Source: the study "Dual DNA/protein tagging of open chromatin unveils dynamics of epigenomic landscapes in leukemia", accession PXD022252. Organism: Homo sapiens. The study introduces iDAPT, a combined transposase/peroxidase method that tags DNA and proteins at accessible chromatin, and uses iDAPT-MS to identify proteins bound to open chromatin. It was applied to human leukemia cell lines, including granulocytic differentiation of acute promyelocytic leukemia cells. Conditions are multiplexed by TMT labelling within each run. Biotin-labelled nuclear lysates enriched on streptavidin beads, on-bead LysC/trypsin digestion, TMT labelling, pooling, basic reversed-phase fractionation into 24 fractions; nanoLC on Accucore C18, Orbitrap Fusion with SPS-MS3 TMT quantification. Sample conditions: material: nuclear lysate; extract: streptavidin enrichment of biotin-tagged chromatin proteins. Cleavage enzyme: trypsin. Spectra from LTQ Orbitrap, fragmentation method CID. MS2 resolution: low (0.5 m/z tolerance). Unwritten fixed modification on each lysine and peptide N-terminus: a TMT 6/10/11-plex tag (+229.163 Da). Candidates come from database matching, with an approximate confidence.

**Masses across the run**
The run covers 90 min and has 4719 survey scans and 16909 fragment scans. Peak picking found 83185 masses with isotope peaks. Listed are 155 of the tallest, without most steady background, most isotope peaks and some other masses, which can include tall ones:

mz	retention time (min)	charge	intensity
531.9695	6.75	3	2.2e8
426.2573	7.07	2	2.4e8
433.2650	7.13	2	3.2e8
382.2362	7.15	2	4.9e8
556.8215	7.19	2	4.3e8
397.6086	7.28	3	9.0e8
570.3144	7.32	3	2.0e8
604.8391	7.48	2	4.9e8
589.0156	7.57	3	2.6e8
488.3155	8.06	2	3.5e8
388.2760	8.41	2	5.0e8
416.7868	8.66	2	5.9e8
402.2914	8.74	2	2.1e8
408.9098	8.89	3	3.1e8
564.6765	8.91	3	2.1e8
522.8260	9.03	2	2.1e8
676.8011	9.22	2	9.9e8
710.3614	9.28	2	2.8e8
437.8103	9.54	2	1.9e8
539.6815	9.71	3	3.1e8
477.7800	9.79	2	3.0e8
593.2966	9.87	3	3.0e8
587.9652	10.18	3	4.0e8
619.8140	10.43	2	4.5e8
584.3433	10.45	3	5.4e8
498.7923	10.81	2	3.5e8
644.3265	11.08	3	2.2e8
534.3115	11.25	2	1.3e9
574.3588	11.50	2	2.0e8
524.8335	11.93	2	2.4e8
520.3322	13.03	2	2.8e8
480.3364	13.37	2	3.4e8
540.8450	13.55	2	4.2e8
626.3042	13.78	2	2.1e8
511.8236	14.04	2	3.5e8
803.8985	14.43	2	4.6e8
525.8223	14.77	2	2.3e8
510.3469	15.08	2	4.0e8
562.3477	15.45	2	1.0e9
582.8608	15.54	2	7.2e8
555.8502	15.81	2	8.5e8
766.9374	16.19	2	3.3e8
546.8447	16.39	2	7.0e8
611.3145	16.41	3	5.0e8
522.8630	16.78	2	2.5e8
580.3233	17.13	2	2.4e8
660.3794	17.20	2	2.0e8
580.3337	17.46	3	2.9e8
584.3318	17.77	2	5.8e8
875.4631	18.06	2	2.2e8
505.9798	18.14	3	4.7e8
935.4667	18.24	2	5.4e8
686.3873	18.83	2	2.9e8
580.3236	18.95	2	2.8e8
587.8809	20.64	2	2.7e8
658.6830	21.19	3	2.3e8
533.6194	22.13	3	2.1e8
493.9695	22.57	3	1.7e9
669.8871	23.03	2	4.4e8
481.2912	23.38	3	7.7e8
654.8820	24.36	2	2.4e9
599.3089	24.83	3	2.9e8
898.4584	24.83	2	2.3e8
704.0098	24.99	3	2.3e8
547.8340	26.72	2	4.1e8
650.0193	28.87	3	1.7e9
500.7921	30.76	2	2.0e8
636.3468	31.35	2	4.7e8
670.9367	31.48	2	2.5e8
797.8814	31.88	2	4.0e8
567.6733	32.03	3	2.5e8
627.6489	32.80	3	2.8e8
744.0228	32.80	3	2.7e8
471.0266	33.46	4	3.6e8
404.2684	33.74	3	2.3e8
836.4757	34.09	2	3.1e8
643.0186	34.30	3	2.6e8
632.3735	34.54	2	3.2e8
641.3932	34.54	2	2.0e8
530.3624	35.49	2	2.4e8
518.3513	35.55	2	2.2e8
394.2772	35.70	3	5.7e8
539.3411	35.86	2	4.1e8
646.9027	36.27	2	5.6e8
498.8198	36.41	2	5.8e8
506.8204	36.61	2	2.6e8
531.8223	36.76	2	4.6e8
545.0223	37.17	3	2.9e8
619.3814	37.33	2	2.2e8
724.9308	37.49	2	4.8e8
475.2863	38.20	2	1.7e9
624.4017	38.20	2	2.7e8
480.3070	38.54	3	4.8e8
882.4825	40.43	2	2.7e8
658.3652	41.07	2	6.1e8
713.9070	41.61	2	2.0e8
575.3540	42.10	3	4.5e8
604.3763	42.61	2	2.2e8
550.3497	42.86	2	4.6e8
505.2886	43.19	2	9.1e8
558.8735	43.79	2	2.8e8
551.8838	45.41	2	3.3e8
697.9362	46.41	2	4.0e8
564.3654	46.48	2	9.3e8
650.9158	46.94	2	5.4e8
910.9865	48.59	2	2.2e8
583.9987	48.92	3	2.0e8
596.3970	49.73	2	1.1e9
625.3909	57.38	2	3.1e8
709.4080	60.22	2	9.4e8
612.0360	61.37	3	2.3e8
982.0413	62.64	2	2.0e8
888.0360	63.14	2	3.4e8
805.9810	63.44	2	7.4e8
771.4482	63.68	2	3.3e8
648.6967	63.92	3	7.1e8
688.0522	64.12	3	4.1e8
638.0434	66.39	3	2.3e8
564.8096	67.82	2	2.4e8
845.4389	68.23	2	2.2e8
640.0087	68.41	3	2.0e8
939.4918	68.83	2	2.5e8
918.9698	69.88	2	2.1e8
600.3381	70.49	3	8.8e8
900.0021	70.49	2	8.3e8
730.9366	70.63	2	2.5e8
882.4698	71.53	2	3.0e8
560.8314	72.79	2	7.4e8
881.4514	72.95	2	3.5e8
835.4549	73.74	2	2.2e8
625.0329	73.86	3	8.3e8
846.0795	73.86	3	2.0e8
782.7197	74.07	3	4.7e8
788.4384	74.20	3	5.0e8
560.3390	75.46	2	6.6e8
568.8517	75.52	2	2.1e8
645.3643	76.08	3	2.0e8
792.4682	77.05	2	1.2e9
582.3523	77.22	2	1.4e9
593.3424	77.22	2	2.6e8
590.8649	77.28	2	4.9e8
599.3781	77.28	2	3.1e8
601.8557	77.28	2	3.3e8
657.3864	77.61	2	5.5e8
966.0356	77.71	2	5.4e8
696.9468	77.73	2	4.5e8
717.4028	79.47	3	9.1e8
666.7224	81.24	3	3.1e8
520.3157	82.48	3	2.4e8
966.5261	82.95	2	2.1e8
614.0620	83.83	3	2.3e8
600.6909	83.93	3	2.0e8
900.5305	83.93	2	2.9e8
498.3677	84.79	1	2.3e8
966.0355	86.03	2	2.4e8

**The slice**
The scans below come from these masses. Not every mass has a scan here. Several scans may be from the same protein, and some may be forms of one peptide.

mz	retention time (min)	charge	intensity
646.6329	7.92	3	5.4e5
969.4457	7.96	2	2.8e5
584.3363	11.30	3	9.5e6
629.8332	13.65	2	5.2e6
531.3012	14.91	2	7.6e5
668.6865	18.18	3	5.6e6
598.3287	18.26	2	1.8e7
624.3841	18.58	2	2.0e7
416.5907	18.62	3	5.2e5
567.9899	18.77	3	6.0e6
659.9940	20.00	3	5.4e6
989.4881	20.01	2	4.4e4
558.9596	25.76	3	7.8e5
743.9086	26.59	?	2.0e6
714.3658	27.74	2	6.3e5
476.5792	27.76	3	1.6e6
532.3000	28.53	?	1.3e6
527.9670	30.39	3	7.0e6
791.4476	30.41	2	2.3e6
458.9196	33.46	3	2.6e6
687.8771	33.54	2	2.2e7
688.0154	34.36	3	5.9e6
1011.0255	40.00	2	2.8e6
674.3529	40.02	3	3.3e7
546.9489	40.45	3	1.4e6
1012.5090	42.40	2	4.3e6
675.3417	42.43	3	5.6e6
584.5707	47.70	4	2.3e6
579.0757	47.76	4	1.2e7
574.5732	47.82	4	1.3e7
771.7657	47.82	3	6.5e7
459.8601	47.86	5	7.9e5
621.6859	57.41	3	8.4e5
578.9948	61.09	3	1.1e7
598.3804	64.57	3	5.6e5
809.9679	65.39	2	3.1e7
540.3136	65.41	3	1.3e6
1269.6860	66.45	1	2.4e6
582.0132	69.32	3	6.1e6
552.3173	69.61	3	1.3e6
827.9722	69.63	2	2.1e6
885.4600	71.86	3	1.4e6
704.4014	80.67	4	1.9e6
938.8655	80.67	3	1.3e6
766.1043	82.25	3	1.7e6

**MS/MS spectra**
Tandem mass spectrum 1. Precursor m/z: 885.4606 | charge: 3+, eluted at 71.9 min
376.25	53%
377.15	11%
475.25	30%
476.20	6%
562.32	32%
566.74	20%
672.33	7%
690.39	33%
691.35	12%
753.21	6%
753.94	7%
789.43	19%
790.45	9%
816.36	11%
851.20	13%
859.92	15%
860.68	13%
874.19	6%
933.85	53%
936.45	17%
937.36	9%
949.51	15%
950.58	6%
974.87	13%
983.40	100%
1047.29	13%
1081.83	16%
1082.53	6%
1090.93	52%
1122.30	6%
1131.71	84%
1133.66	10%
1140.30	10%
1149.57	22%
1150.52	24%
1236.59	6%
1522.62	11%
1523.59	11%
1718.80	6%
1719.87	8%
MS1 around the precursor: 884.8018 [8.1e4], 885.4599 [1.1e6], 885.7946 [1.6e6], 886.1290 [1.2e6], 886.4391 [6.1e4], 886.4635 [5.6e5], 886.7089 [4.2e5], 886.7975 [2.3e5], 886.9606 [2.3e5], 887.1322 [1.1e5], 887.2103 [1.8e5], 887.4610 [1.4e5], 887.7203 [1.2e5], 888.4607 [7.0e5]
ID: DDN(+0.98)GFGLTVSGDNPVFVQSVK 85% or something unlisted 15%
Peak identities:
* 376.25 = y1
* 377.15 = y1 M+1
* 475.25 = y2
* 476.20 = y2 M+1
* 562.32 = y3
* 566.74 = y8^2
* 690.39 = y4
* 691.35 = y4 M+1
* 789.43 = y5
* 790.45 = y5 M+1
* 859.92 = b15^2
* 933.85 = b16^2
* 936.45 = y6
* 937.36 = y6 M+1
* 949.51 = b7
* 950.58 = b7 M+1
* 983.40 = b17^2
* 1047.29 = b18^2
* 1090.93 = b19^2
* 1140.30 = b20^2
* 1149.57 = b9
* 1236.59 = b10
* 1522.62 = b13
* 1523.59 = b13 M+1
* 1718.80 = b15

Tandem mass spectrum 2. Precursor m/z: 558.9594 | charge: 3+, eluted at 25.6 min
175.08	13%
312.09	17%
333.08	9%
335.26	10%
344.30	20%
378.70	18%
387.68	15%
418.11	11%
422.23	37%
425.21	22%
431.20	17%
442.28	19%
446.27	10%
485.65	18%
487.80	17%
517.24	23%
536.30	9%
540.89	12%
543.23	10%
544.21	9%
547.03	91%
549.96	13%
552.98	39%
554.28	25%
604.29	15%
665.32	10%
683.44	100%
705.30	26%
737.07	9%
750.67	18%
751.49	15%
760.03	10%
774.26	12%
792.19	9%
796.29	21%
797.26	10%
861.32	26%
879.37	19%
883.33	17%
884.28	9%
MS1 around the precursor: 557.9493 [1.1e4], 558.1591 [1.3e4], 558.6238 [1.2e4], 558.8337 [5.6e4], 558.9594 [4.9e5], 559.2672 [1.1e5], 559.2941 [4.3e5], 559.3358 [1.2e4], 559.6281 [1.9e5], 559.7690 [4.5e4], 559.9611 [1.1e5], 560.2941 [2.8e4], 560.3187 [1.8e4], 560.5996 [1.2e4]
ID: GMVSTSSLEELHR 99%
Peak identities:
* 175.08 = y1
* 312.09 = y2
* 387.68 = b6-H2O^2
* 418.11 = b2
* 425.21 = y3
* 431.20 = b7-H2O^2
* 442.28 = y7^2
* 485.65 = y8^2
* 487.80 = b8-H2O^2
* 517.24 = b3
* 536.30 = y9^2 or y4-H2O
* 552.98 = precursor-H2O^3
* 554.28 = y4
* 604.29 = b4
* 665.32 = y5-H2O
* 683.44 = y5
* 705.30 = b5
* 796.29 = y6
* 797.26 = y6 M+1
* 879.37 = b7
* 883.33 = y7
* 884.28 = y7 M+1

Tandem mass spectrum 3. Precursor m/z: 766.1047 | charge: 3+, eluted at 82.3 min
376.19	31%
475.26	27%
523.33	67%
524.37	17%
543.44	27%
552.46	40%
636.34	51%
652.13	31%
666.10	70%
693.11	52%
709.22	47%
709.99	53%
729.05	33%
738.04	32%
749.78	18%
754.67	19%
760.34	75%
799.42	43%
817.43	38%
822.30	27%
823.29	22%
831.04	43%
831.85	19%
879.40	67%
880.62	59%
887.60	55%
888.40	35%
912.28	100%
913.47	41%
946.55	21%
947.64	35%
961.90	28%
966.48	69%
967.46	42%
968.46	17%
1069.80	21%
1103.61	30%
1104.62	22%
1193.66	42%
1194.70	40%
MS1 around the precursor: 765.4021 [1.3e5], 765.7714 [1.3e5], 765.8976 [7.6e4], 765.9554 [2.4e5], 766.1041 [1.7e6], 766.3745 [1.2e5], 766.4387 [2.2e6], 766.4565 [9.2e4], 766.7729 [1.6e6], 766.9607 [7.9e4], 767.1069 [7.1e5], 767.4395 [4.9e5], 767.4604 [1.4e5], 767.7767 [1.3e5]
ID: NMPVQLPLAHSGWLFK 99%
Peak identities:
* 376.19 = y1
* 475.26 = b2
* 523.33 = y2
* 524.37 = y2 M+1
* 636.34 = y3
* 666.10 = b10^2
* 693.11 = y10^2
* 709.22 = b11^2
* 738.04 = b12^2
* 749.78 = y11^2
* 760.34 = precursor-H2O^3
* 799.42 = b5
* 822.30 = y4
* 831.04 = b13^2
* 879.40 = y5
* 887.60 = b14^2
* 912.28 = b6
* 913.47 = b6 M+1
* 966.48 = y6
* 967.46 = y6 M+1
* 1103.61 = y7
* 1104.62 = y7 M+1
* 1193.66 = b9

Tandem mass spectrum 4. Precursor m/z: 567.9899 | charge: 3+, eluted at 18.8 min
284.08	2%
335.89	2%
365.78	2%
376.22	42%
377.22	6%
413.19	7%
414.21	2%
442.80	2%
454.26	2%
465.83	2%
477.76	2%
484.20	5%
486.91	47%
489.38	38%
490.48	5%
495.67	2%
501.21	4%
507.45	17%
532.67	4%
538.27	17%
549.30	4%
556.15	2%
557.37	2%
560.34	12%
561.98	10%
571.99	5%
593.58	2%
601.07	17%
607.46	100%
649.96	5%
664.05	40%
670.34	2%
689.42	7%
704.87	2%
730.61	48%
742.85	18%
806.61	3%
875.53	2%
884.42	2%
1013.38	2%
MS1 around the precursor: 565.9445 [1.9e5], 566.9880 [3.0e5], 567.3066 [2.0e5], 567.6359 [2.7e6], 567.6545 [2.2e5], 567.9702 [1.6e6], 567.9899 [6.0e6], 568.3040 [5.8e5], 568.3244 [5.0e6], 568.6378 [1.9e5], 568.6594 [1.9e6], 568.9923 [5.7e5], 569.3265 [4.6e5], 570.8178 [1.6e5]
ID: HSIYPGEEAIK 99%
Peak identities:
* 284.08 = b3^2
* 365.78 = b4^2
* 376.22 = y1
* 377.22 = y1 M+1
* 454.26 = b2
* 477.76 = y7-H2O^2
* 486.91 = y7^2
* 489.38 = y2
* 490.48 = y2 M+1
* 507.45 = b7^2
* 549.30 = b3-H2O
* 560.34 = y3
* 561.98 = precursor-H2O^3
* 571.99 = b8^2
* 607.46 = b9^2
* 664.05 = b10^2
* 689.42 = y4
* 875.53 = y6
* 884.42 = b6

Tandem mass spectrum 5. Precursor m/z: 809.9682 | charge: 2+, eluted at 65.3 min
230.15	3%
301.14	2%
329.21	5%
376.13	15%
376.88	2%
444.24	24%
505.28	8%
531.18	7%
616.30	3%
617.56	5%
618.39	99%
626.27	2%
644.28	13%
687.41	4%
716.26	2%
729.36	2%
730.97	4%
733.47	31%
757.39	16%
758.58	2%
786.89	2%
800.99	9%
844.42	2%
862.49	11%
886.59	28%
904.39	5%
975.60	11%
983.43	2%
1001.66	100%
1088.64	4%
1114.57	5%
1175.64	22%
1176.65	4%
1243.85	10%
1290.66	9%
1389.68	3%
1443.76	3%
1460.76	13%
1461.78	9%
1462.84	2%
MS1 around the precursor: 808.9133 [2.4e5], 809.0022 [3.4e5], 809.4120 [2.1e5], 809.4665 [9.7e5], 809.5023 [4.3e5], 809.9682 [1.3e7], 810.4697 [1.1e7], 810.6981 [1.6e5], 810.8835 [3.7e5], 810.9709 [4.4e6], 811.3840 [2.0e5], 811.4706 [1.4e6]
ID: VDSLLEN(+0.98)LEK 99%
Peak identities:
* 301.14 = a1
* 329.21 = b1
* 376.13 = y1
* 444.24 = b2
* 505.28 = y2
* 531.18 = b3
* 616.30 = a4
* 618.39 = y3
* 626.27 = b4-H2O
* 644.28 = b4
* 733.47 = y4
* 757.39 = b5
* 758.58 = b5 M+1
* 800.99 = precursor-H2O^2
* 844.42 = y5-H2O
* 862.49 = y5
* 886.59 = b6
* 975.60 = y6
* 983.43 = b7-H2O
* 1001.66 = b7
* 1088.64 = y7
* 1114.57 = b8
* 1175.64 = y8
* 1176.65 = y8 M+1
* 1290.66 = y9

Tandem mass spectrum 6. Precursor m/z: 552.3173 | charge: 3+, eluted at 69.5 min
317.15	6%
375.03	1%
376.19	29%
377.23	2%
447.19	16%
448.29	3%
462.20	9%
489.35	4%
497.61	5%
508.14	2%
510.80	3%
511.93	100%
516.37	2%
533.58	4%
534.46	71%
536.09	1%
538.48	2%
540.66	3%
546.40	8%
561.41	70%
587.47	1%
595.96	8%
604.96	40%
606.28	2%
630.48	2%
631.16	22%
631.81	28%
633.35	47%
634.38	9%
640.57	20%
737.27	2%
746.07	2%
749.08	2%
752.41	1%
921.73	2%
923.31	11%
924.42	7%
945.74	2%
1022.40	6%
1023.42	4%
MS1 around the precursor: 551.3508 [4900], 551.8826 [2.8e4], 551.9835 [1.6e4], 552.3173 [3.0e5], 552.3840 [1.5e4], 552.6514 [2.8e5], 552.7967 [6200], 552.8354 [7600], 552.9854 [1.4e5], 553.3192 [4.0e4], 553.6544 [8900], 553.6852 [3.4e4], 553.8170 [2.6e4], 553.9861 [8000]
ID: FMPFGNVVSAK 99%
Peak identities:
* 317.15 = y4^2
* 376.19 = y1
* 447.19 = y2
* 448.29 = y2 M+1
* 462.20 = b6^2
* 508.14 = b2
* 511.93 = b7^2
* 534.46 = y3
* 546.40 = precursor-H2O^3
* 561.41 = b8^2
* 604.96 = b9^2
* 633.35 = y4
* 634.38 = y4 M+1
* 640.57 = b10^2
* 923.31 = b6
* 924.42 = b6 M+1
* 1022.40 = b7
* 1023.42 = b7 M+1

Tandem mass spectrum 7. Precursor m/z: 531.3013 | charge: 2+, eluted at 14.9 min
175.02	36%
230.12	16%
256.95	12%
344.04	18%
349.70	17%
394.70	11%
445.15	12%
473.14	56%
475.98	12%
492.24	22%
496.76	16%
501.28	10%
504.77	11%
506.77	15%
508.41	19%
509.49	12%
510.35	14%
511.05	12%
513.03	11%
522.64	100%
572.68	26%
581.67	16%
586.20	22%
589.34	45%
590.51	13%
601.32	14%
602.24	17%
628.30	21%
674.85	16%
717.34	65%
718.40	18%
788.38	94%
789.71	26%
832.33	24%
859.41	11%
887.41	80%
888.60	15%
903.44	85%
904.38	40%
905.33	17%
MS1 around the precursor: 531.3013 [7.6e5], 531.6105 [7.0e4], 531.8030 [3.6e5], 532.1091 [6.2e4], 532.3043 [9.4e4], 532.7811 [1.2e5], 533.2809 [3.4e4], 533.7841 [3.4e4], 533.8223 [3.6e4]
ID: NELMAVR 99%
Peak identities:
* 175.02 = y1
* 344.04 = b1
* 445.15 = a2
* 473.14 = b2
* 522.64 = precursor-H2O^2
* 586.20 = b3
* 589.34 = y5
* 590.51 = y5 M+1
* 717.34 = b4
* 788.38 = b5
* 859.41 = a6
* 887.41 = b6
* 888.60 = b6 M+1

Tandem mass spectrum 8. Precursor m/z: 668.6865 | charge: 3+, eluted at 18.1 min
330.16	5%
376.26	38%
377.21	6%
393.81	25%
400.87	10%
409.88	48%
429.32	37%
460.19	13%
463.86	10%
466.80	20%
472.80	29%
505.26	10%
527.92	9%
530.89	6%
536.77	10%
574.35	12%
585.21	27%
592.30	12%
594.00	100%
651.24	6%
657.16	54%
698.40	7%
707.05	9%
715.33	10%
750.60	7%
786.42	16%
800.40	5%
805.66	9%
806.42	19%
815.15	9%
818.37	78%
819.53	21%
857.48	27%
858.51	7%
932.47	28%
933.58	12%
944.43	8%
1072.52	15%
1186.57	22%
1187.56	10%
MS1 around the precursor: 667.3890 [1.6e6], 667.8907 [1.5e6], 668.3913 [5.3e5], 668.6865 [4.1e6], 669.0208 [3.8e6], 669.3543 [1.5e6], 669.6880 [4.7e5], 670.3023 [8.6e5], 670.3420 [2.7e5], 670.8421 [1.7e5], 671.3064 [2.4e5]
ID: MVPSAAASQNPESEK 99%
Peak identities:
* 376.26 = y1
* 377.21 = y1 M+1
* 393.81 = b6^2
* 409.88 = y5^2
* 429.32 = b7^2
* 460.19 = b2
* 463.86 = b8-H2O^2
* 466.80 = y6^2
* 472.80 = b8^2
* 505.26 = y2
* 527.92 = b9-H2O^2
* 530.89 = y7^2
* 536.77 = b9^2
* 574.35 = y8^2 or y3-H2O
* 592.30 = y3
* 594.00 = b10^2
* 707.05 = b12^2
* 715.33 = b5
* 750.60 = b13^2
* 786.42 = b6
* 800.40 = y5-H2O
* 815.15 = b14^2
* 818.37 = y5
* 819.53 = y5 M+1
* 857.48 = b7
* 858.51 = b7 M+1
* 932.47 = y6
* 933.58 = y6 M+1
* 944.43 = b8
* 1072.52 = b9
* 1186.57 = b10
* 1187.56 = b10 M+1

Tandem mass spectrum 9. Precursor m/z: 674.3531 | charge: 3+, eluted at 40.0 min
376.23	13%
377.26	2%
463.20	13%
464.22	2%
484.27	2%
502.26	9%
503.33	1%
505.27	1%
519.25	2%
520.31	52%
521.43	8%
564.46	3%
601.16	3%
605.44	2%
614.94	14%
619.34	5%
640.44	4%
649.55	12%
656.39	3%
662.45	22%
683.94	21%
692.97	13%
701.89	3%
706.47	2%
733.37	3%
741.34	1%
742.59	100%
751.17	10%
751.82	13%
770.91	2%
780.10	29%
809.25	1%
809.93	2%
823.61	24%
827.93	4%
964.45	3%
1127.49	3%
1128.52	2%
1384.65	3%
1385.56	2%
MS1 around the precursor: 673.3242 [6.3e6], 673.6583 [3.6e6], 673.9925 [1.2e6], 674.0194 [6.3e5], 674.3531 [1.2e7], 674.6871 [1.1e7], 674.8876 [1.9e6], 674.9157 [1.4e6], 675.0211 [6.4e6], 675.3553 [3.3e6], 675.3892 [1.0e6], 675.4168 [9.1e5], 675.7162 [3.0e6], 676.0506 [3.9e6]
ID: YVLDDEYTSSVGSK 99%
Peak identities:
* 376.23 = y1
* 377.26 = y1 M+1
* 463.20 = y2
* 502.26 = y3-H2O
* 503.33 = y3-H2O M+1
* 520.31 = y3
* 521.43 = y3 M+1
* 564.46 = b7^2
* 605.44 = b3
* 614.94 = b8^2
* 619.34 = y4
* 649.55 = b9-H2O^2
* 692.97 = b10-H2O^2
* 701.89 = b10^2
* 706.47 = y5
* 742.59 = b11-H2O^2
* 751.82 = b11^2
* 770.91 = b12-H2O^2
* 780.10 = b12^2
* 823.61 = b13^2
* 964.45 = b6
* 1127.49 = b7
* 1128.52 = b7 M+1
* 1384.65 = b10-H2O
* 1385.56 = b10-H2O M+1

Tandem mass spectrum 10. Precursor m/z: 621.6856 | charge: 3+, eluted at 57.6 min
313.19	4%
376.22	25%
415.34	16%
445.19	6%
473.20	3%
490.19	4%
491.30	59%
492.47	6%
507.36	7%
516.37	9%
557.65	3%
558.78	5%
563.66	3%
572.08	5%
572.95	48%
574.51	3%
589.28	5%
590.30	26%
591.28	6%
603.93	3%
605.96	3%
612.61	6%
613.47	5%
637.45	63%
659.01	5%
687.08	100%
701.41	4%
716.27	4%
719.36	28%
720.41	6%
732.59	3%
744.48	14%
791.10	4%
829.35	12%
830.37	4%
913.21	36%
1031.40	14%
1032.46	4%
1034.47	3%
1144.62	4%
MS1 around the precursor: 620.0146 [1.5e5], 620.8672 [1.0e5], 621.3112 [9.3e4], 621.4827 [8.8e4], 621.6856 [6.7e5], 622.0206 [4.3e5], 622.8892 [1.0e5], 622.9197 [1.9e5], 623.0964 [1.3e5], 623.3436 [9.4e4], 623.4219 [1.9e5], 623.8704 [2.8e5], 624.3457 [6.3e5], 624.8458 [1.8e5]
ID: TLNSAISDIEVDK 99%
Peak identities:
* 376.22 = y1
* 415.34 = b6^2
* 473.20 = y2-H2O
* 491.30 = y2
* 492.47 = y2 M+1
* 507.36 = b8-H2O^2
* 516.37 = b8^2
* 572.95 = b9^2
* 574.51 = y8^2
* 590.30 = y3
* 591.28 = y3 M+1
* 637.45 = b10^2
* 687.08 = b11^2
* 716.27 = b5
* 719.36 = y4
* 720.41 = y4 M+1
* 744.48 = b12^2
* 829.35 = b6
* 830.37 = b6 M+1
* 1031.40 = b8
* 1032.46 = b8 M+1
* 1034.47 = y7
* 1144.62 = b9

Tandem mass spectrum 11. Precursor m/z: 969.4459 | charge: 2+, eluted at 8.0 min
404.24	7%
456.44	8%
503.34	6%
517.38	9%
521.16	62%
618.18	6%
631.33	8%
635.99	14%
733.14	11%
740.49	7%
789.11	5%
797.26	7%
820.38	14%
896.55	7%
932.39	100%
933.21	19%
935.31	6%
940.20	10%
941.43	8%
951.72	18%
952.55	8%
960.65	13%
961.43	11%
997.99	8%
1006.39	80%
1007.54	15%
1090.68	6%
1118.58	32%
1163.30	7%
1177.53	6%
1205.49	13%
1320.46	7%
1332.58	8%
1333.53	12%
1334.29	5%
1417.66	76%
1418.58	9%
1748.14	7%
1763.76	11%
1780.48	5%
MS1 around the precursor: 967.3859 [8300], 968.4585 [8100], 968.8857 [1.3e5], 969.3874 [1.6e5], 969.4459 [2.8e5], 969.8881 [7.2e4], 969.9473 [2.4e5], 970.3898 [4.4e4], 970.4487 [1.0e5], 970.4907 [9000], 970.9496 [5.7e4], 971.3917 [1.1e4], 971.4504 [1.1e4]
ID: SSINSVDGESPN(+0.98)GSSDR 99%
Peak identities:
* 404.24 = b2
* 503.34 = y5-H2O
* 517.38 = b3
* 521.16 = y5
* 618.18 = y6-H2O
* 631.33 = b4
* 635.99 = y6
* 733.14 = y7
* 820.38 = y8
* 932.39 = b7
* 933.21 = b7 M+1
* 960.65 = precursor-H2O^2
* 1006.39 = y10
* 1007.54 = y10 M+1
* 1090.68 = a9
* 1118.58 = b9
* 1177.53 = a10
* 1205.49 = b10
* 1417.66 = b12
* 1418.58 = b12 M+1
* 1763.76 = b16

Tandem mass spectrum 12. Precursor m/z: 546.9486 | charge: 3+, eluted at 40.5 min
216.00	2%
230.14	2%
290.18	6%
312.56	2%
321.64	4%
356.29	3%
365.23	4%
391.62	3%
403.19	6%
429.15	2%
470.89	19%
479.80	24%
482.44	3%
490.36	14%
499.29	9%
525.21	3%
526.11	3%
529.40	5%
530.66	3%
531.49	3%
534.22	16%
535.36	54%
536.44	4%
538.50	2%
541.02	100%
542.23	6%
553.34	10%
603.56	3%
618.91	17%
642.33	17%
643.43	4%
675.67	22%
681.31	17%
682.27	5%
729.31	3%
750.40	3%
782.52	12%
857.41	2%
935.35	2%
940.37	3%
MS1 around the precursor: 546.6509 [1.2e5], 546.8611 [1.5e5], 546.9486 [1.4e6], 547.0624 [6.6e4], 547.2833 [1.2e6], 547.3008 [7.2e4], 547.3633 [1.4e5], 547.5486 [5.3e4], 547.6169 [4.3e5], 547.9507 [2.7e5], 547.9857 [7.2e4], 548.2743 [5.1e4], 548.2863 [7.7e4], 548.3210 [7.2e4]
ID: DPTVSQTFMLDR 99%
Peak identities:
* 290.18 = y2
* 391.62 = y6^2
* 403.19 = y3
* 470.89 = b7-H2O^2
* 479.80 = b7^2
* 490.36 = y8-H2O^2
* 499.29 = y8^2
* 525.21 = b3-H2O
* 534.22 = y4
* 541.02 = precursor-H2O^3
* 553.34 = b8^2
* 618.91 = b9^2
* 642.33 = b4
* 643.43 = b4 M+1
* 675.67 = b10^2
* 681.31 = y5
* 682.27 = y5 M+1
* 729.31 = b5
* 782.52 = y6
* 857.41 = b6

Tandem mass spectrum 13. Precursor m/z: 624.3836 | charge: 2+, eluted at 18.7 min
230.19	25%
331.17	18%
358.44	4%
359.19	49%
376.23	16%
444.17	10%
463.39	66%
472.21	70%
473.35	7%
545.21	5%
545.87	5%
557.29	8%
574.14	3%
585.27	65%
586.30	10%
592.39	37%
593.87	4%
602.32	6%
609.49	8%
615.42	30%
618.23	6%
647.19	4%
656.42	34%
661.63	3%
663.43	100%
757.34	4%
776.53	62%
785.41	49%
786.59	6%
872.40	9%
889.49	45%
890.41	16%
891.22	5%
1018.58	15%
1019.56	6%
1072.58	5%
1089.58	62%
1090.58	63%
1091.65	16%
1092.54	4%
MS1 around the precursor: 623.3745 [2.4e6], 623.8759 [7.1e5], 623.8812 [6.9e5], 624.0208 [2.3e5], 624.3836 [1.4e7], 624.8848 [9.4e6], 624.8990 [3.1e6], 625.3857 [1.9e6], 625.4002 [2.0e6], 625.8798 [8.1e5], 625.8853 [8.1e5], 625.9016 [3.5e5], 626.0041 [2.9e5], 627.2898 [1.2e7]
ID: ELIAESK 99%
Peak identities:
* 331.17 = a1
* 359.19 = b1
* 376.23 = y1
* 444.17 = a2
* 463.39 = y2
* 472.21 = b2
* 473.35 = b2 M+1
* 557.29 = a3
* 585.27 = b3
* 586.30 = b3 M+1
* 592.39 = y3
* 615.42 = precursor-H2O^2
* 656.42 = b4
* 663.43 = y4
* 757.34 = a5
* 776.53 = y5
* 785.41 = b5
* 786.59 = b5 M+1
* 872.40 = b6
* 889.49 = y6
* 890.41 = y6 M+1

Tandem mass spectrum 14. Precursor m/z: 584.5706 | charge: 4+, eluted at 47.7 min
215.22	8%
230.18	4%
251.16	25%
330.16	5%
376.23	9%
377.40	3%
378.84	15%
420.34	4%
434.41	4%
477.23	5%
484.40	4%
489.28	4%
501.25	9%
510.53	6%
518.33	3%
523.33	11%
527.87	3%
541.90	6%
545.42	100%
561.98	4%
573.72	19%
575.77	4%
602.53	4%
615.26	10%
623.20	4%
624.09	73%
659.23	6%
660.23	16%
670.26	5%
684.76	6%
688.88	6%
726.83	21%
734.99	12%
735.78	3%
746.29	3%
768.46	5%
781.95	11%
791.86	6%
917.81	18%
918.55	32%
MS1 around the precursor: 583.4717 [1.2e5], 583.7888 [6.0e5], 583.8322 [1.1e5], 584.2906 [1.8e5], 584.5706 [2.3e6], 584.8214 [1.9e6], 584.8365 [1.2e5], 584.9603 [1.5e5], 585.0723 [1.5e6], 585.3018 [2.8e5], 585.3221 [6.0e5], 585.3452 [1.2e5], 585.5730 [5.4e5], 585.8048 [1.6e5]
ID: RDPGVITYDLPTPPGEK with a sodium ion in place of a proton (+21.982 Da) (unlocalised) 90%
Peak identities:
* 251.16 = b2^2
* 330.16 = y4^2
* 376.23 = y1
* 377.40 = y1 M+1
* 378.84 = y5^2
* 434.41 = b6^2
* 501.25 = b2
* 545.42 = y3-NH3
* 659.23 = y4
* 734.99 = y11^2
* 917.81 = y15^2

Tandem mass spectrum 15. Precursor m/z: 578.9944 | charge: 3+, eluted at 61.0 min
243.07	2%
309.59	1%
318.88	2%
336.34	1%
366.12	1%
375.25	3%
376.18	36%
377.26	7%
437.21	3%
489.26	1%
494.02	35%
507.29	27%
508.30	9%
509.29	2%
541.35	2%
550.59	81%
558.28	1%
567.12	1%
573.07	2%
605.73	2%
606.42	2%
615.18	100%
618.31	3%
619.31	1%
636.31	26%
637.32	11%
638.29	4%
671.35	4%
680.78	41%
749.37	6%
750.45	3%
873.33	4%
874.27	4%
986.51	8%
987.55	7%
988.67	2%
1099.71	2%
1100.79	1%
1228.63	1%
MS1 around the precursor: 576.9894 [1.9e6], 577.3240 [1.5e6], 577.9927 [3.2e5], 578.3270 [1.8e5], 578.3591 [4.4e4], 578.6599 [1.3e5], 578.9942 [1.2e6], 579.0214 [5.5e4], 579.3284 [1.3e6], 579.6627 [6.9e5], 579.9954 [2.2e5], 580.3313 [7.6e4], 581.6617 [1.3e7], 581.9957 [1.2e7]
ID: EALQSDLLEMK 99%
Peak identities:
* 375.25 = y4^2
* 376.18 = y1
* 377.26 = y1 M+1
* 437.21 = b6^2
* 494.02 = b7^2
* 507.29 = y2
* 508.30 = y2 M+1
* 550.59 = b8^2
* 573.07 = precursor-H2O^3
* 615.18 = b9^2
* 618.31 = y3-H2O
* 619.31 = y3-H2O M+1
* 636.31 = y3
* 637.32 = y3 M+1
* 671.35 = b4
* 680.78 = b10^2
* 749.37 = y4
* 750.45 = y4 M+1
* 873.33 = b6
* 986.51 = b7
* 1228.63 = b9

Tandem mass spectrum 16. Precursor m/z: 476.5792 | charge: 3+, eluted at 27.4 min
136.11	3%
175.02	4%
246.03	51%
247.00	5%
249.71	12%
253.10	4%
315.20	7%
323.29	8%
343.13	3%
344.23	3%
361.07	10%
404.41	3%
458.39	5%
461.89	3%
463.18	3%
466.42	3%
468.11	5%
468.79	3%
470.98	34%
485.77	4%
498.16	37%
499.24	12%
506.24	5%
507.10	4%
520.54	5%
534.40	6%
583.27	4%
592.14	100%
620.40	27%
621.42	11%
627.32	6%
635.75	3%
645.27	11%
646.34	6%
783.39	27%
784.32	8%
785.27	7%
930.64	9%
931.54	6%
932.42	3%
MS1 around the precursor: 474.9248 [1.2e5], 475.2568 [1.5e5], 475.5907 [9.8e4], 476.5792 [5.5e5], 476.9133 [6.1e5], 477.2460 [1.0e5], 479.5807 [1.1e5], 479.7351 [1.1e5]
ID: LYNYFHDAR 99%
Peak identities:
* 136.11 = imm(Y)
* 175.02 = y1
* 246.03 = y2
* 249.71 = y4^2
* 315.20 = a1
* 323.29 = y5^2
* 361.07 = y3
* 461.89 = y7^2
* 498.16 = y4
* 499.24 = y4 M+1
* 506.24 = b2
* 592.14 = b7^2
* 620.40 = b3
* 621.42 = b3 M+1
* 645.27 = y5
* 646.34 = y5 M+1
* 783.39 = b4
* 784.32 = b4 M+1
* 930.64 = b5
* 931.54 = b5 M+1

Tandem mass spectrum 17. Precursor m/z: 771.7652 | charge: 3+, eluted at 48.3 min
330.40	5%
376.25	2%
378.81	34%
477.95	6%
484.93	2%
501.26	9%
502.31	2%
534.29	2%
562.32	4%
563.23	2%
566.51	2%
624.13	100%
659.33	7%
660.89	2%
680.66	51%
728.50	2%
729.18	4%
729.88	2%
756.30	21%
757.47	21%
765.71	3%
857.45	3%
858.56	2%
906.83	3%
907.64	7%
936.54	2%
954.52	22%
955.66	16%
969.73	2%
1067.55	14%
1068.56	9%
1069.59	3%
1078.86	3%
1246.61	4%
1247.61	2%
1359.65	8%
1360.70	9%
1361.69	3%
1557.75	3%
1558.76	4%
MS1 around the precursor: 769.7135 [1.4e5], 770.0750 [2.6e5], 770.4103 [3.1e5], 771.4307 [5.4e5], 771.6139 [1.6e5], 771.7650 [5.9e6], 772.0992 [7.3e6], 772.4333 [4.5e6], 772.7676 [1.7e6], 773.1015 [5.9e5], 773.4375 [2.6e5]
Relative to scan 14, this peptide measures about 21.98 Da lighter. Shared peaks include that scan's b2, y1, y4, y4^2 and y5^2. Moved by the same mass, divided by the ion's charge: scan 14's y15^2 to 906.83.
ID: RDPGVITYDLPTPPGEK 99%
Peak identities:
* 330.40 = y4^2
* 376.25 = y1
* 378.81 = y5^2
* 477.95 = y7^2
* 484.93 = b7^2
* 501.26 = b2
* 502.31 = b2 M+1
* 562.32 = y3
* 563.23 = y3 M+1
* 624.13 = b9^2
* 659.33 = y4
* 680.66 = b10^2
* 729.18 = b11^2
* 756.30 = y5
* 765.71 = precursor-H2O^3
* 857.45 = y6
* 858.56 = y6 M+1
* 906.83 = y15^2
* 954.52 = y7
* 955.66 = y7 M+1
* 969.73 = b16^2
* 1067.55 = y8
* 1068.56 = y8 M+1
* 1246.61 = b9
* 1247.61 = b9 M+1
* 1359.65 = b10
* 1557.75 = b12

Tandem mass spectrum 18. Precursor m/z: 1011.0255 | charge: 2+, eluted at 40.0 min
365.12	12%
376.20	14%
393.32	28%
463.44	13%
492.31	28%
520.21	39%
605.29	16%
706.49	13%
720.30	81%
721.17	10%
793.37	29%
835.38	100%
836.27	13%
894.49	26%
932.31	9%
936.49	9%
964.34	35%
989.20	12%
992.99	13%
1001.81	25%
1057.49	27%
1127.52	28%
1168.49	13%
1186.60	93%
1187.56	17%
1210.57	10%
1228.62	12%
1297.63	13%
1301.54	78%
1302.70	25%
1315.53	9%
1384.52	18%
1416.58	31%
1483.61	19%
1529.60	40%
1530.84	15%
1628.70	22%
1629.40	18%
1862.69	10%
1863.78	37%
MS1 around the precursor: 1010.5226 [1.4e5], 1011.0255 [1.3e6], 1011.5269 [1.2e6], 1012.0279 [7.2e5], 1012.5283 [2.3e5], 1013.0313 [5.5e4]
Same neutral mass as scan 9, at another charge and at about the same time. Shared peaks include scan 9's b3, b6, b7, y1, y3 and y5.
ID: YVLDDEYTSSVGSK 99%
Peak identities:
* 365.12 = a1
* 376.20 = y1
* 393.32 = b1
* 492.31 = b2
* 520.21 = y3
* 605.29 = b3
* 706.49 = y5
* 720.30 = b4
* 721.17 = b4 M+1
* 793.37 = y6
* 835.38 = b5
* 836.27 = b5 M+1
* 894.49 = y7
* 936.49 = a6
* 964.34 = b6
* 1001.81 = precursor-H2O^2
* 1057.49 = y8
* 1127.52 = b7
* 1168.49 = y9-H2O
* 1186.60 = y9
* 1187.56 = y9 M+1
* 1210.57 = b8-H2O
* 1228.62 = b8
* 1297.63 = b9-H2O
* 1301.54 = y10
* 1302.70 = y10 M+1
* 1315.53 = b9
* 1384.52 = b10-H2O
* 1416.58 = y11
* 1483.61 = b11-H2O
* 1529.60 = y12
* 1628.70 = y13

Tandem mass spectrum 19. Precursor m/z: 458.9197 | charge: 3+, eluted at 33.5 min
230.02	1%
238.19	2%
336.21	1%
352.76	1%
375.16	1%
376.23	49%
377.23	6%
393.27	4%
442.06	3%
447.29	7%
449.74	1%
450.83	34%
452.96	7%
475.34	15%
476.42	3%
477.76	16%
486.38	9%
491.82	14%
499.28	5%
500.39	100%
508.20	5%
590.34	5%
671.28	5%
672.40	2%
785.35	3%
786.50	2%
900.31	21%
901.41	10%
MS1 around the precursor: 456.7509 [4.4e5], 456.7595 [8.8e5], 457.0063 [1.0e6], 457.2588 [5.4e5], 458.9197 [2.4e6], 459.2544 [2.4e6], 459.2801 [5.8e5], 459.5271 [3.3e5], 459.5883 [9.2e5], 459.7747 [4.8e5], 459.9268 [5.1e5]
ID: FVDNMYK 90%
Peak identities:
* 376.23 = y1
* 452.96 = precursor-H2O^3

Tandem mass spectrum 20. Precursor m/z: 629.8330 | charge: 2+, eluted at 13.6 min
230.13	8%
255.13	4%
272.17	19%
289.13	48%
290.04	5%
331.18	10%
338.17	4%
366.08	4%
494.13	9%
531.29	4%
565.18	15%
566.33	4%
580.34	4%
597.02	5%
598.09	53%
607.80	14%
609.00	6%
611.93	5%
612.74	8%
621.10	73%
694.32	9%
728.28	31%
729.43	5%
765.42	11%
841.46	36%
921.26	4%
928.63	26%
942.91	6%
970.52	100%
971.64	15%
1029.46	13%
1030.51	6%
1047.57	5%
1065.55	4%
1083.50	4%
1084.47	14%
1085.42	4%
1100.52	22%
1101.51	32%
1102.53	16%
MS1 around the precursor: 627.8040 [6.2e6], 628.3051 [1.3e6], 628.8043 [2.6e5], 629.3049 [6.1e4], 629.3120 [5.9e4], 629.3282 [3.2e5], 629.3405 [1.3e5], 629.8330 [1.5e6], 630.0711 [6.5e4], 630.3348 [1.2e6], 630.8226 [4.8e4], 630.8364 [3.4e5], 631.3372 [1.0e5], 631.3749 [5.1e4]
ID: TYAYLENR 99%
Peak identities:
* 272.17 = y2-NH3
* 289.13 = y2
* 331.18 = b1
* 494.13 = b2
* 531.29 = y4
* 565.18 = b3
* 566.33 = b3 M+1
* 621.10 = precursor-H2O^2
* 694.32 = y5
* 728.28 = b4
* 729.43 = b4 M+1
* 765.42 = y6
* 841.46 = b5
* 970.52 = b6
* 971.64 = b6 M+1
* 1084.47 = b7
* 1085.42 = b7 M+1

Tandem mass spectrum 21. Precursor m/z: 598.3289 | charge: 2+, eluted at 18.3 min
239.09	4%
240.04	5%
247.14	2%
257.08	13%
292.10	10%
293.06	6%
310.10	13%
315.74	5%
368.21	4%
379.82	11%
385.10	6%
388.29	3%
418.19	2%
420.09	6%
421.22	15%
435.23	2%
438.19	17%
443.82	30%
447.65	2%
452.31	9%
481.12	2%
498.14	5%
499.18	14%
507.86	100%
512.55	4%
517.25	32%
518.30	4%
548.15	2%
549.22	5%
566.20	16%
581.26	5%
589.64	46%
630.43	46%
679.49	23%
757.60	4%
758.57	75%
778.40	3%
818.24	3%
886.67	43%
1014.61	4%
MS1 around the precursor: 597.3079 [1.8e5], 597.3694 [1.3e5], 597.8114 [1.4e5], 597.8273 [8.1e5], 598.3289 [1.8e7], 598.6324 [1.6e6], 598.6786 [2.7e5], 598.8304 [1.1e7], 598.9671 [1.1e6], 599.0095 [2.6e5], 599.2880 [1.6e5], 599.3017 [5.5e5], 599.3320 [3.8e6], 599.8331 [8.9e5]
ID: STVLQQQY 99%
Peak identities:
* 292.10 = y2-H2O
* 310.10 = y2
* 418.19 = b2
* 420.09 = y3-H2O
* 421.22 = y3-NH3
* 438.19 = y3
* 499.18 = b3-H2O
* 517.25 = b3
* 518.30 = b3 M+1
* 549.22 = y4-NH3
* 566.20 = y4
* 589.64 = precursor-H2O^2
* 630.43 = b4
* 679.49 = y5
* 758.57 = b5
* 778.40 = y6
* 886.67 = b6
* 1014.61 = b7

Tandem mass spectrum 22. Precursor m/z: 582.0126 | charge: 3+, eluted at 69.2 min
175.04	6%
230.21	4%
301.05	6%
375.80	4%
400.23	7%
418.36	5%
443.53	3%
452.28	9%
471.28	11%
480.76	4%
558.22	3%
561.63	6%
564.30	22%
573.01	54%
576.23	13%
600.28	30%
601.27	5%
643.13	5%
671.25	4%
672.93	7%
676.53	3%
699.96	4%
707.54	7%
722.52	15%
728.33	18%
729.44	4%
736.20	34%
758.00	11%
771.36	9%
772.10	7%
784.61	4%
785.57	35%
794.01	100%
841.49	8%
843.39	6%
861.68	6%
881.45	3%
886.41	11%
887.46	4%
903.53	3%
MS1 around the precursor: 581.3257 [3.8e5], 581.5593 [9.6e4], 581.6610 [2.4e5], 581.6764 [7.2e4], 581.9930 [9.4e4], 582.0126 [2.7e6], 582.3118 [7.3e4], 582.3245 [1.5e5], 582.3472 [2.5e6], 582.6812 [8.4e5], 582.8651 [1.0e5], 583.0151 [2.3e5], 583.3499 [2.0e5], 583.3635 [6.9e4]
ID: unidentified

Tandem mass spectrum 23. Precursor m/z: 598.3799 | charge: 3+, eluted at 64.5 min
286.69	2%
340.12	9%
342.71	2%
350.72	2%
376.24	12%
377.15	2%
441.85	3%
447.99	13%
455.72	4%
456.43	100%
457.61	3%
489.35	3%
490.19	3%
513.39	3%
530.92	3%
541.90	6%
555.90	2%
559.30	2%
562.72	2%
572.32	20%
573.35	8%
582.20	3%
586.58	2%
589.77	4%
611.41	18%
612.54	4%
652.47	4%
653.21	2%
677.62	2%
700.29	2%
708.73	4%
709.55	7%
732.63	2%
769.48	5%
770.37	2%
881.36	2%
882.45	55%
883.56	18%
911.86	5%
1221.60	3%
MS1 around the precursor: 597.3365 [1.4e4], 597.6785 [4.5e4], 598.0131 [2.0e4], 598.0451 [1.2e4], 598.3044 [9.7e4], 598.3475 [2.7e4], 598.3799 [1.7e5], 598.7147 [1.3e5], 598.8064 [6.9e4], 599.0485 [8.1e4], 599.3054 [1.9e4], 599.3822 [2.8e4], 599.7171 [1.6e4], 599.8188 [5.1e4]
ID: VIVEVLPNQPVK 99%
Peak identities:
* 286.69 = y3^2
* 376.24 = y1
* 377.15 = y1 M+1
* 441.85 = b6^2
* 447.99 = y6-NH3^2
* 456.43 = y6^2
* 490.19 = b7^2
* 572.32 = y3
* 573.35 = y3 M+1
* 611.41 = b9^2
* 652.47 = b4-H2O
* 700.29 = y4
* 709.55 = b11^2
* 769.48 = b5
* 770.37 = b5 M+1
* 882.45 = b6
* 883.56 = b6 M+1
* 1221.60 = b9

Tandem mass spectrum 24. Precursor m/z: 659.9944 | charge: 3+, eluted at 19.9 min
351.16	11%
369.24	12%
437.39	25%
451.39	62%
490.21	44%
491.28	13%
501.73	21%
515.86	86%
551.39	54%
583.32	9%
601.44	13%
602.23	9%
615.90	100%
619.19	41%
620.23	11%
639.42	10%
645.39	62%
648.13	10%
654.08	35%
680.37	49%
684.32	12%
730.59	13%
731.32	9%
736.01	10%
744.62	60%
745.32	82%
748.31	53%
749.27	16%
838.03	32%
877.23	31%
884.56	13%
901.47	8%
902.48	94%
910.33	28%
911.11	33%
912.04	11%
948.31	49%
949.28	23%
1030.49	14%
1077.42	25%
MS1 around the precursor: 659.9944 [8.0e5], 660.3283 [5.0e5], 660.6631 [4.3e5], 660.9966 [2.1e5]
ID: RTLTAEEAEEEWER 99%
Peak identities:
* 351.16 = b4^2
* 451.39 = b6^2
* 490.21 = y3
* 491.28 = y3 M+1
* 515.86 = b7^2
* 551.39 = b8^2
* 583.32 = b3-NH3
* 615.90 = b9^2
* 619.19 = y4
* 620.23 = y4 M+1
* 639.42 = y10^2
* 654.08 = precursor-H2O^3
* 680.37 = b10^2
* 684.32 = b4-NH3
* 731.32 = y5-NH3
* 736.01 = b11-H2O^2
* 745.32 = b11^2
* 748.31 = y5
* 749.27 = y5 M+1
* 838.03 = b12^2
* 877.23 = y6
* 901.47 = b6
* 902.48 = b13^2
* 948.31 = y7
* 949.28 = y7 M+1
* 1030.49 = b7
* 1077.42 = y8

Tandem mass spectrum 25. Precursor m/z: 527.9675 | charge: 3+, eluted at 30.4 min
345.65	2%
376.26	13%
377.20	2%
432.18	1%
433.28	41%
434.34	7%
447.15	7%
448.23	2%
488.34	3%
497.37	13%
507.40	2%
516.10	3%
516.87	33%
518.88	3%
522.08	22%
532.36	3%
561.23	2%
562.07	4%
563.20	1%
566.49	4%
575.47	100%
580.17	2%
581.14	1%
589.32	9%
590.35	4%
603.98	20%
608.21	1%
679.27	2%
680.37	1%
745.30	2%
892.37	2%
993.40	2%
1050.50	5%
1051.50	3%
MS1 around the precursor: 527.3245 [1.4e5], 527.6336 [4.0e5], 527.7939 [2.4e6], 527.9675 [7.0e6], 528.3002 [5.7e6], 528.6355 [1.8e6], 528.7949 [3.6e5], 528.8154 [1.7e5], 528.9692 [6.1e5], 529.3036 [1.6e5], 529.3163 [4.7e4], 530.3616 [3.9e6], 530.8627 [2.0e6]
ID: TVEGEFTGVGK 99%
Peak identities:
* 376.26 = y1
* 377.20 = y1 M+1
* 433.28 = y2
* 434.34 = y2 M+1
* 488.34 = b7-H2O^2
* 497.37 = b7^2
* 516.87 = b8-H2O^2
* 522.08 = precursor-H2O^3
* 532.36 = y3
* 566.49 = b9-H2O^2
* 575.47 = b9^2
* 589.32 = y4
* 590.35 = y4 M+1
* 603.98 = b10^2
* 892.37 = b6
* 1050.50 = b8
* 1051.50 = b8 M+1

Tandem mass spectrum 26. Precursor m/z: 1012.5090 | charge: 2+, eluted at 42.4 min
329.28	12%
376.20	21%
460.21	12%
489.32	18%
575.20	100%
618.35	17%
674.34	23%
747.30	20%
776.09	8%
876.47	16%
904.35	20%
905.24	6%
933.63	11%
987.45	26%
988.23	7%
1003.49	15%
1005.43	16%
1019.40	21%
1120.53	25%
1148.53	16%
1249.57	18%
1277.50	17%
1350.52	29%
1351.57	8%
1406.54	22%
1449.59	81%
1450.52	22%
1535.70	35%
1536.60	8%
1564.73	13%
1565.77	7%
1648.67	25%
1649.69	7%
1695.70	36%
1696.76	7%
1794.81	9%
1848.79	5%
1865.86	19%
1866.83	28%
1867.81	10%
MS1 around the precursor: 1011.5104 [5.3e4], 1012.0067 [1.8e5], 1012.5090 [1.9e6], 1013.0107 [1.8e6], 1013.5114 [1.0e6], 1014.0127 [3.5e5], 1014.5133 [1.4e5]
ID: VMDVTEDEEEEIK 99%
Peak identities:
* 329.28 = b1
* 376.20 = y1
* 460.21 = b2
* 489.32 = y2
* 575.20 = b3
* 618.35 = y3
* 674.34 = b4
* 747.30 = y4
* 876.47 = y5
* 904.35 = b6
* 905.24 = b6 M+1
* 987.45 = y6-H2O
* 1003.49 = precursor-H2O^2
* 1005.43 = y6
* 1019.40 = b7
* 1120.53 = y7
* 1148.53 = b8
* 1249.57 = y8
* 1277.50 = b9
* 1350.52 = y9
* 1351.57 = y9 M+1
* 1406.54 = b10
* 1449.59 = y10
* 1450.52 = y10 M+1
* 1535.70 = b11
* 1536.60 = b11 M+1
* 1564.73 = y11
* 1565.77 = y11 M+1
* 1648.67 = b12
* 1649.69 = b12 M+1
* 1695.70 = y12
* 1696.76 = y12 M+1

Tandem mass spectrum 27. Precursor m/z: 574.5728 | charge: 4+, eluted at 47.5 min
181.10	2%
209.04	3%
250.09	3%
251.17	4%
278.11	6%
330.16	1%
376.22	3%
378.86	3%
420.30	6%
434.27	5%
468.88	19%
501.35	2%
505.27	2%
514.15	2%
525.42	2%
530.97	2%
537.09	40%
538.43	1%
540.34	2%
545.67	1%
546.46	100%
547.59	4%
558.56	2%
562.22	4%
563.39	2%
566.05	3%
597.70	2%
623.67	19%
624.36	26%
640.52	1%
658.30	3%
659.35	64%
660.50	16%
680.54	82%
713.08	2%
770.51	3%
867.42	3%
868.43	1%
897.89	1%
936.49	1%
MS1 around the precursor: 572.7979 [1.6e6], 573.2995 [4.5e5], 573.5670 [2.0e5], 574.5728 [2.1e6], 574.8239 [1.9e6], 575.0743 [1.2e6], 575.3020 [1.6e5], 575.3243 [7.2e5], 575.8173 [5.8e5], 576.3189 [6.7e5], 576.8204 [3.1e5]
Compared with scan 17, the neutral mass is about 18.01 Da lighter. Recurring here: that scan's b2, b9^2, b10^2, y1, y3, y4 and y5^2. Shifted by that mass, divided by the ion's charge: scan 17's y7 to 936.49, y7^2 to 468.88.
ID: RDPGVITYDLPT(-18.01)PPGEK 90%
Peak identities:
* 251.17 = b2^2
* 376.22 = y1
* 378.86 = y5^2
* 420.30 = y6^2
* 434.27 = b6^2
* 468.88 = y7^2
* 501.35 = b2
* 505.27 = y2
* 525.42 = y8^2
* 562.22 = y3
* 563.39 = y3 M+1
* 623.67 = b9^2
* 659.35 = y4
* 660.50 = y4 M+1
* 680.54 = b10^2
* 770.51 = b12^2
* 936.49 = y7

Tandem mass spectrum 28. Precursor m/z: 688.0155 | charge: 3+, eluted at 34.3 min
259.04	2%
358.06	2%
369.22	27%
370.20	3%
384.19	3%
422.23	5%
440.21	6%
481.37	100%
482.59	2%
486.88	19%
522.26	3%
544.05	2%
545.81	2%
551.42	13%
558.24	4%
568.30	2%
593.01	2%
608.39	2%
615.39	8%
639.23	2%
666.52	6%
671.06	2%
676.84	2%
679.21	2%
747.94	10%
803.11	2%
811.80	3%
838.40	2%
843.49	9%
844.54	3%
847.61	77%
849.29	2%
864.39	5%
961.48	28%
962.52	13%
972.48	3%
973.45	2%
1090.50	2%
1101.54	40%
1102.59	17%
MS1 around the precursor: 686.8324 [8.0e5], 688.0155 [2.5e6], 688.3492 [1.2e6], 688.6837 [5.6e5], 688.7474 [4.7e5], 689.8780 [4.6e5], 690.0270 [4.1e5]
ID: AWAGPMEEPPQAQAPPR 99%
Peak identities:
* 369.22 = y3
* 370.20 = y3 M+1
* 384.19 = y7^2
* 440.21 = y4
* 481.37 = y9^2
* 486.88 = b7^2
* 551.42 = b8^2
* 558.24 = b3
* 568.30 = y5
* 615.39 = b4
* 747.94 = b12^2
* 811.80 = b13^2
* 838.40 = b14-H2O^2
* 843.49 = b6
* 844.54 = b6 M+1
* 847.61 = b14^2
* 864.39 = y8
* 961.48 = y9
* 962.52 = y9 M+1
* 972.48 = b7
* 1090.50 = y10
* 1101.54 = b8
* 1102.59 = b8 M+1

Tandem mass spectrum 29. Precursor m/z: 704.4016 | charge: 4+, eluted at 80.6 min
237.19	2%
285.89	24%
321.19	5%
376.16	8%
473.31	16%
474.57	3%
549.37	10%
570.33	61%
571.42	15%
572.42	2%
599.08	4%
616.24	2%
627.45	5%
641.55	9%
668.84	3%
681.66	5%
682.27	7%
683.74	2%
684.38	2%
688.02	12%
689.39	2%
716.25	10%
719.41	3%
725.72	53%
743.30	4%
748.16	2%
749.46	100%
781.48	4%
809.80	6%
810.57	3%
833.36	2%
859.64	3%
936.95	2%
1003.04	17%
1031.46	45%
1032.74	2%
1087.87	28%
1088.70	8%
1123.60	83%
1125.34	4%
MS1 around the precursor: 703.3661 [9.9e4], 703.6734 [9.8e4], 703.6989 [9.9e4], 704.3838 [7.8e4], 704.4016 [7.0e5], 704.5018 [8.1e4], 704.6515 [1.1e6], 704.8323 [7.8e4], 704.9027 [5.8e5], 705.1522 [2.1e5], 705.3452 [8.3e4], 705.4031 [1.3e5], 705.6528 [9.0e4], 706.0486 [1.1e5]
ID: PGLIGNANMVGLANLHAMGIAPPK 99%
Peak identities:
* 237.19 = y2^2
* 285.89 = y3^2
* 321.19 = y4^2
* 376.16 = y1
* 473.31 = y2
* 549.37 = b9^2
* 570.33 = y3
* 571.42 = y3 M+1
* 641.55 = y4
* 684.38 = b12^2
* 689.39 = y11^2
* 719.41 = b13^2
* 859.64 = y15^2
* 936.95 = b17^2
* 1003.04 = b18^2
* 1031.46 = b19^2
* 1087.87 = b20^2
* 1123.60 = b21^2

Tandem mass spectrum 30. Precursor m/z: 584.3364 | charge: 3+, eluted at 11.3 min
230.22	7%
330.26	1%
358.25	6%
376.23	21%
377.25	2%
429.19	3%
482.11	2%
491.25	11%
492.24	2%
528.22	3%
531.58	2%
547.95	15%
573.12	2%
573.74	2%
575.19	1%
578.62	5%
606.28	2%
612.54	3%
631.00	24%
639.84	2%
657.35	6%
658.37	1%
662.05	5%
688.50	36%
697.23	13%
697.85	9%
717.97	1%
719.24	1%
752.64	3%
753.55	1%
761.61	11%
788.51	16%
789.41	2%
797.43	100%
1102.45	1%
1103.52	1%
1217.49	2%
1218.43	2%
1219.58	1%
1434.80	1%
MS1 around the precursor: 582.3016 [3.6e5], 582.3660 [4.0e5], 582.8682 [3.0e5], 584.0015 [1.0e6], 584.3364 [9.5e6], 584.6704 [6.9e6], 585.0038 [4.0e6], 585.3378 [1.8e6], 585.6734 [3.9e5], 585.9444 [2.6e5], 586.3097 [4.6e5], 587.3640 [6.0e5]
ID: QAVEMKN(+0.98)DK 98%
Peak identities:
* 376.23 = y1
* 377.25 = y1 M+1
* 429.19 = b2
* 491.25 = y2
* 492.24 = y2 M+1
* 528.22 = b3
* 547.95 = y5^2
* 578.62 = precursor-H2O^3
* 606.28 = y3
* 612.54 = y6^2
* 631.00 = b7^2
* 657.35 = b4
* 658.37 = b4 M+1
* 662.05 = y7^2
* 688.50 = b8^2
* 697.23 = y8^2
* 788.51 = b5
* 789.41 = b5 M+1

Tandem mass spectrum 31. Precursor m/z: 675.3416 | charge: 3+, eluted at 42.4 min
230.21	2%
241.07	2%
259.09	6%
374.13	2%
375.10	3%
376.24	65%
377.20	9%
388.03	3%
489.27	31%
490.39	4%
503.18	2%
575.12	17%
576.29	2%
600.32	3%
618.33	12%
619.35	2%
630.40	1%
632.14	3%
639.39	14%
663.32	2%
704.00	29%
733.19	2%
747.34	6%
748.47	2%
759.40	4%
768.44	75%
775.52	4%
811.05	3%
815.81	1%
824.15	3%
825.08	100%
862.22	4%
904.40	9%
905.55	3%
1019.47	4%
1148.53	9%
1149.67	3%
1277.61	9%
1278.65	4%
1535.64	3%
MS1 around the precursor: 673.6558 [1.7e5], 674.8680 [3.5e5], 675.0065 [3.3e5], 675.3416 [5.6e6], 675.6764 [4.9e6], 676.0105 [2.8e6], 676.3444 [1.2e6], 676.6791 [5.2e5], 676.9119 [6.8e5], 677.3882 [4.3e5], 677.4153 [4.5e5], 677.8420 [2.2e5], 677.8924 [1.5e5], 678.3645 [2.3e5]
Same neutral mass as scan 26, at another charge and at about the same time. The peaks in common include scan 26's b6, b7, b8, b9, b11, y1, y2 and y3.
ID: VMDVTEDEEEEIK 99%
Peak identities:
* 374.13 = y4^2
* 376.24 = y1
* 377.20 = y1 M+1
* 489.27 = y2
* 490.39 = y2 M+1
* 503.18 = y6^2
* 575.12 = b3 or b8^2
* 600.32 = y3-H2O
* 618.33 = y3
* 619.35 = y3 M+1
* 639.39 = b9^2
* 704.00 = b10^2
* 759.40 = b11-H2O^2
* 768.44 = b11^2
* 775.52 = b5
* 825.08 = b12^2
* 904.40 = b6
* 905.55 = b6 M+1
* 1019.47 = b7
* 1148.53 = b8
* 1149.67 = b8 M+1
* 1277.61 = b9
* 1278.65 = b9 M+1
* 1535.64 = b11

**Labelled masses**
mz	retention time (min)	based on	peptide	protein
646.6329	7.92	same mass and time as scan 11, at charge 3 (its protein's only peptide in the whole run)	SSINSVDGESPN(+0.98)GSSDR	TBC1D23 (rests on one peptide)
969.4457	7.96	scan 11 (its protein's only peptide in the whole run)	SSINSVDGESPN(+0.98)GSSDR	TBC1D23 (rests on one peptide)
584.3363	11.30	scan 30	QAVEMKN(+0.98)DK	HNRNPC
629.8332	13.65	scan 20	TYAYLENR	TENT2
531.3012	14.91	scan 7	NELMAVR	GCC2
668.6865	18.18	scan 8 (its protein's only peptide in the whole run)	MVPSAAASQNPESEK	FAM111A (rests on one peptide)
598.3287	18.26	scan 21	STVLQQQY	TLN1
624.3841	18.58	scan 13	ELIAESK	GPKOW
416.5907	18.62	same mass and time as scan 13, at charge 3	ELIAESK	GPKOW
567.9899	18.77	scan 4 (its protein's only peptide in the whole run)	HSIYPGEEAIK	DROSHA (rests on one peptide)
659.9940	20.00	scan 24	RTLTAEEAEEEWER	GTF2F1
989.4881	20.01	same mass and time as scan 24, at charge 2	RTLTAEEAEEEWER	GTF2F1
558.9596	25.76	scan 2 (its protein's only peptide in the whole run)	GMVSTSSLEELHR	MLXIP (rests on one peptide)
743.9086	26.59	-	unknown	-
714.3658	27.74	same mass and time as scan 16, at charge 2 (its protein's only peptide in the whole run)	LYNYFHDAR	AURKC (rests on one peptide)
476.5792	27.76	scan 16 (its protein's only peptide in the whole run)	LYNYFHDAR	AURKC (rests on one peptide)
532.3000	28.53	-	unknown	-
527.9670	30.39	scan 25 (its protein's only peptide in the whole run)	TVEGEFTGVGK	SPOUT1 (rests on one peptide)
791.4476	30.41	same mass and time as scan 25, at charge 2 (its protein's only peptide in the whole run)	TVEGEFTGVGK	SPOUT1 (rests on one peptide)
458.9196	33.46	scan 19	FVDNMYK	GPKOW
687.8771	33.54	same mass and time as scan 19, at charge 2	FVDNMYK	GPKOW
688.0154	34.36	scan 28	AWAGPMEEPPQAQAPPR	DBN1
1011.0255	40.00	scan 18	YVLDDEYTSSVGSK	BTK
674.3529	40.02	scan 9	YVLDDEYTSSVGSK	BTK
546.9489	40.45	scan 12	DPTVSQTFMLDR	GTF3C4
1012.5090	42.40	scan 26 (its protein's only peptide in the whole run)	VMDVTEDEEEEIK	MINK1 (or a close relative) (rests on one peptide)
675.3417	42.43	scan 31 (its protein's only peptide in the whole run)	VMDVTEDEEEEIK	MINK1 (or a close relative) (rests on one peptide)
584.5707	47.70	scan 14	RDPGVITYDLPTPPGEK, carrying a sodium ion in place of a proton (+21.982 Da) at an undetermined site	VARS1
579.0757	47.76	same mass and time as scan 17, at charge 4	RDPGVITYDLPTPPGEK	VARS1
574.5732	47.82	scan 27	RDPGVITYDLPT(-18.01)PPGEK	VARS1
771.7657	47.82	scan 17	RDPGVITYDLPTPPGEK	VARS1
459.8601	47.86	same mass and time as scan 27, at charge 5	RDPGVITYDLPT(-18.01)PPGEK	VARS1
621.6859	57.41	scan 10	TLNSAISDIEVDK	VARS1
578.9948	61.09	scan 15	EALQSDLLEMK	GCC2
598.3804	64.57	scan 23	VIVEVLPNQPVK	SMCHD1
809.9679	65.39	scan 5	VDSLLEN(+0.98)LEK	HNRNPC (or a close relative)
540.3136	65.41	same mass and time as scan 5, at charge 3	VDSLLEN(+0.98)LEK	HNRNPC (or a close relative)
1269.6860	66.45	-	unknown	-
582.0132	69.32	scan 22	unknown	-
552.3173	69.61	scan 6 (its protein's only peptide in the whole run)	FMPFGNVVSAK	CELF1 (rests on one peptide)
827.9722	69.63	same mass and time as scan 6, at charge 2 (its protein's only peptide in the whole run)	FMPFGNVVSAK	CELF1 (rests on one peptide)
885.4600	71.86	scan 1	DDN(+0.98)GFGLTVSGDNPVFVQSVK	ARHGEF12
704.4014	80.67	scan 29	PGLIGNANMVGLANLHAMGIAPPK	PRPF3
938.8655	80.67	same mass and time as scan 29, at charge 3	PGLIGNANMVGLANLHAMGIAPPK	PRPF3
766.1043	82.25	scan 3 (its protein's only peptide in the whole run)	NMPVQLPLAHSGWLFK	POLR3D (rests on one peptide)

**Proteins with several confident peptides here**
- Scans 5 and 30: 2 peptides of Heterogeneous nuclear ribonucleoproteins C1/C2 (HNRNPC, P07910). These scans cover residues 207-216 and 224-232 of its 306 residues. 1 of the peptides could also come from a close relative.
- Scans 7 and 15: 2 peptides of GRIP and coiled-coil domain-containing protein 2 (GCC2, Q8IWJ2). These scans cover residues 136-142 and 855-865 of its 1684 residues.
- Scans 10, 14, 17 and 27: 2 peptides of Valine--tRNA ligase (VARS1, P26640). These scans cover residues 273-289 and 480-492 of its 1264 residues.
- Scans 13 and 19: 2 peptides of G-patch domain and KOW motifs-containing protein (GPKOW, Q92917). These scans cover residues 107-113 and 366-372 of its 476 residues.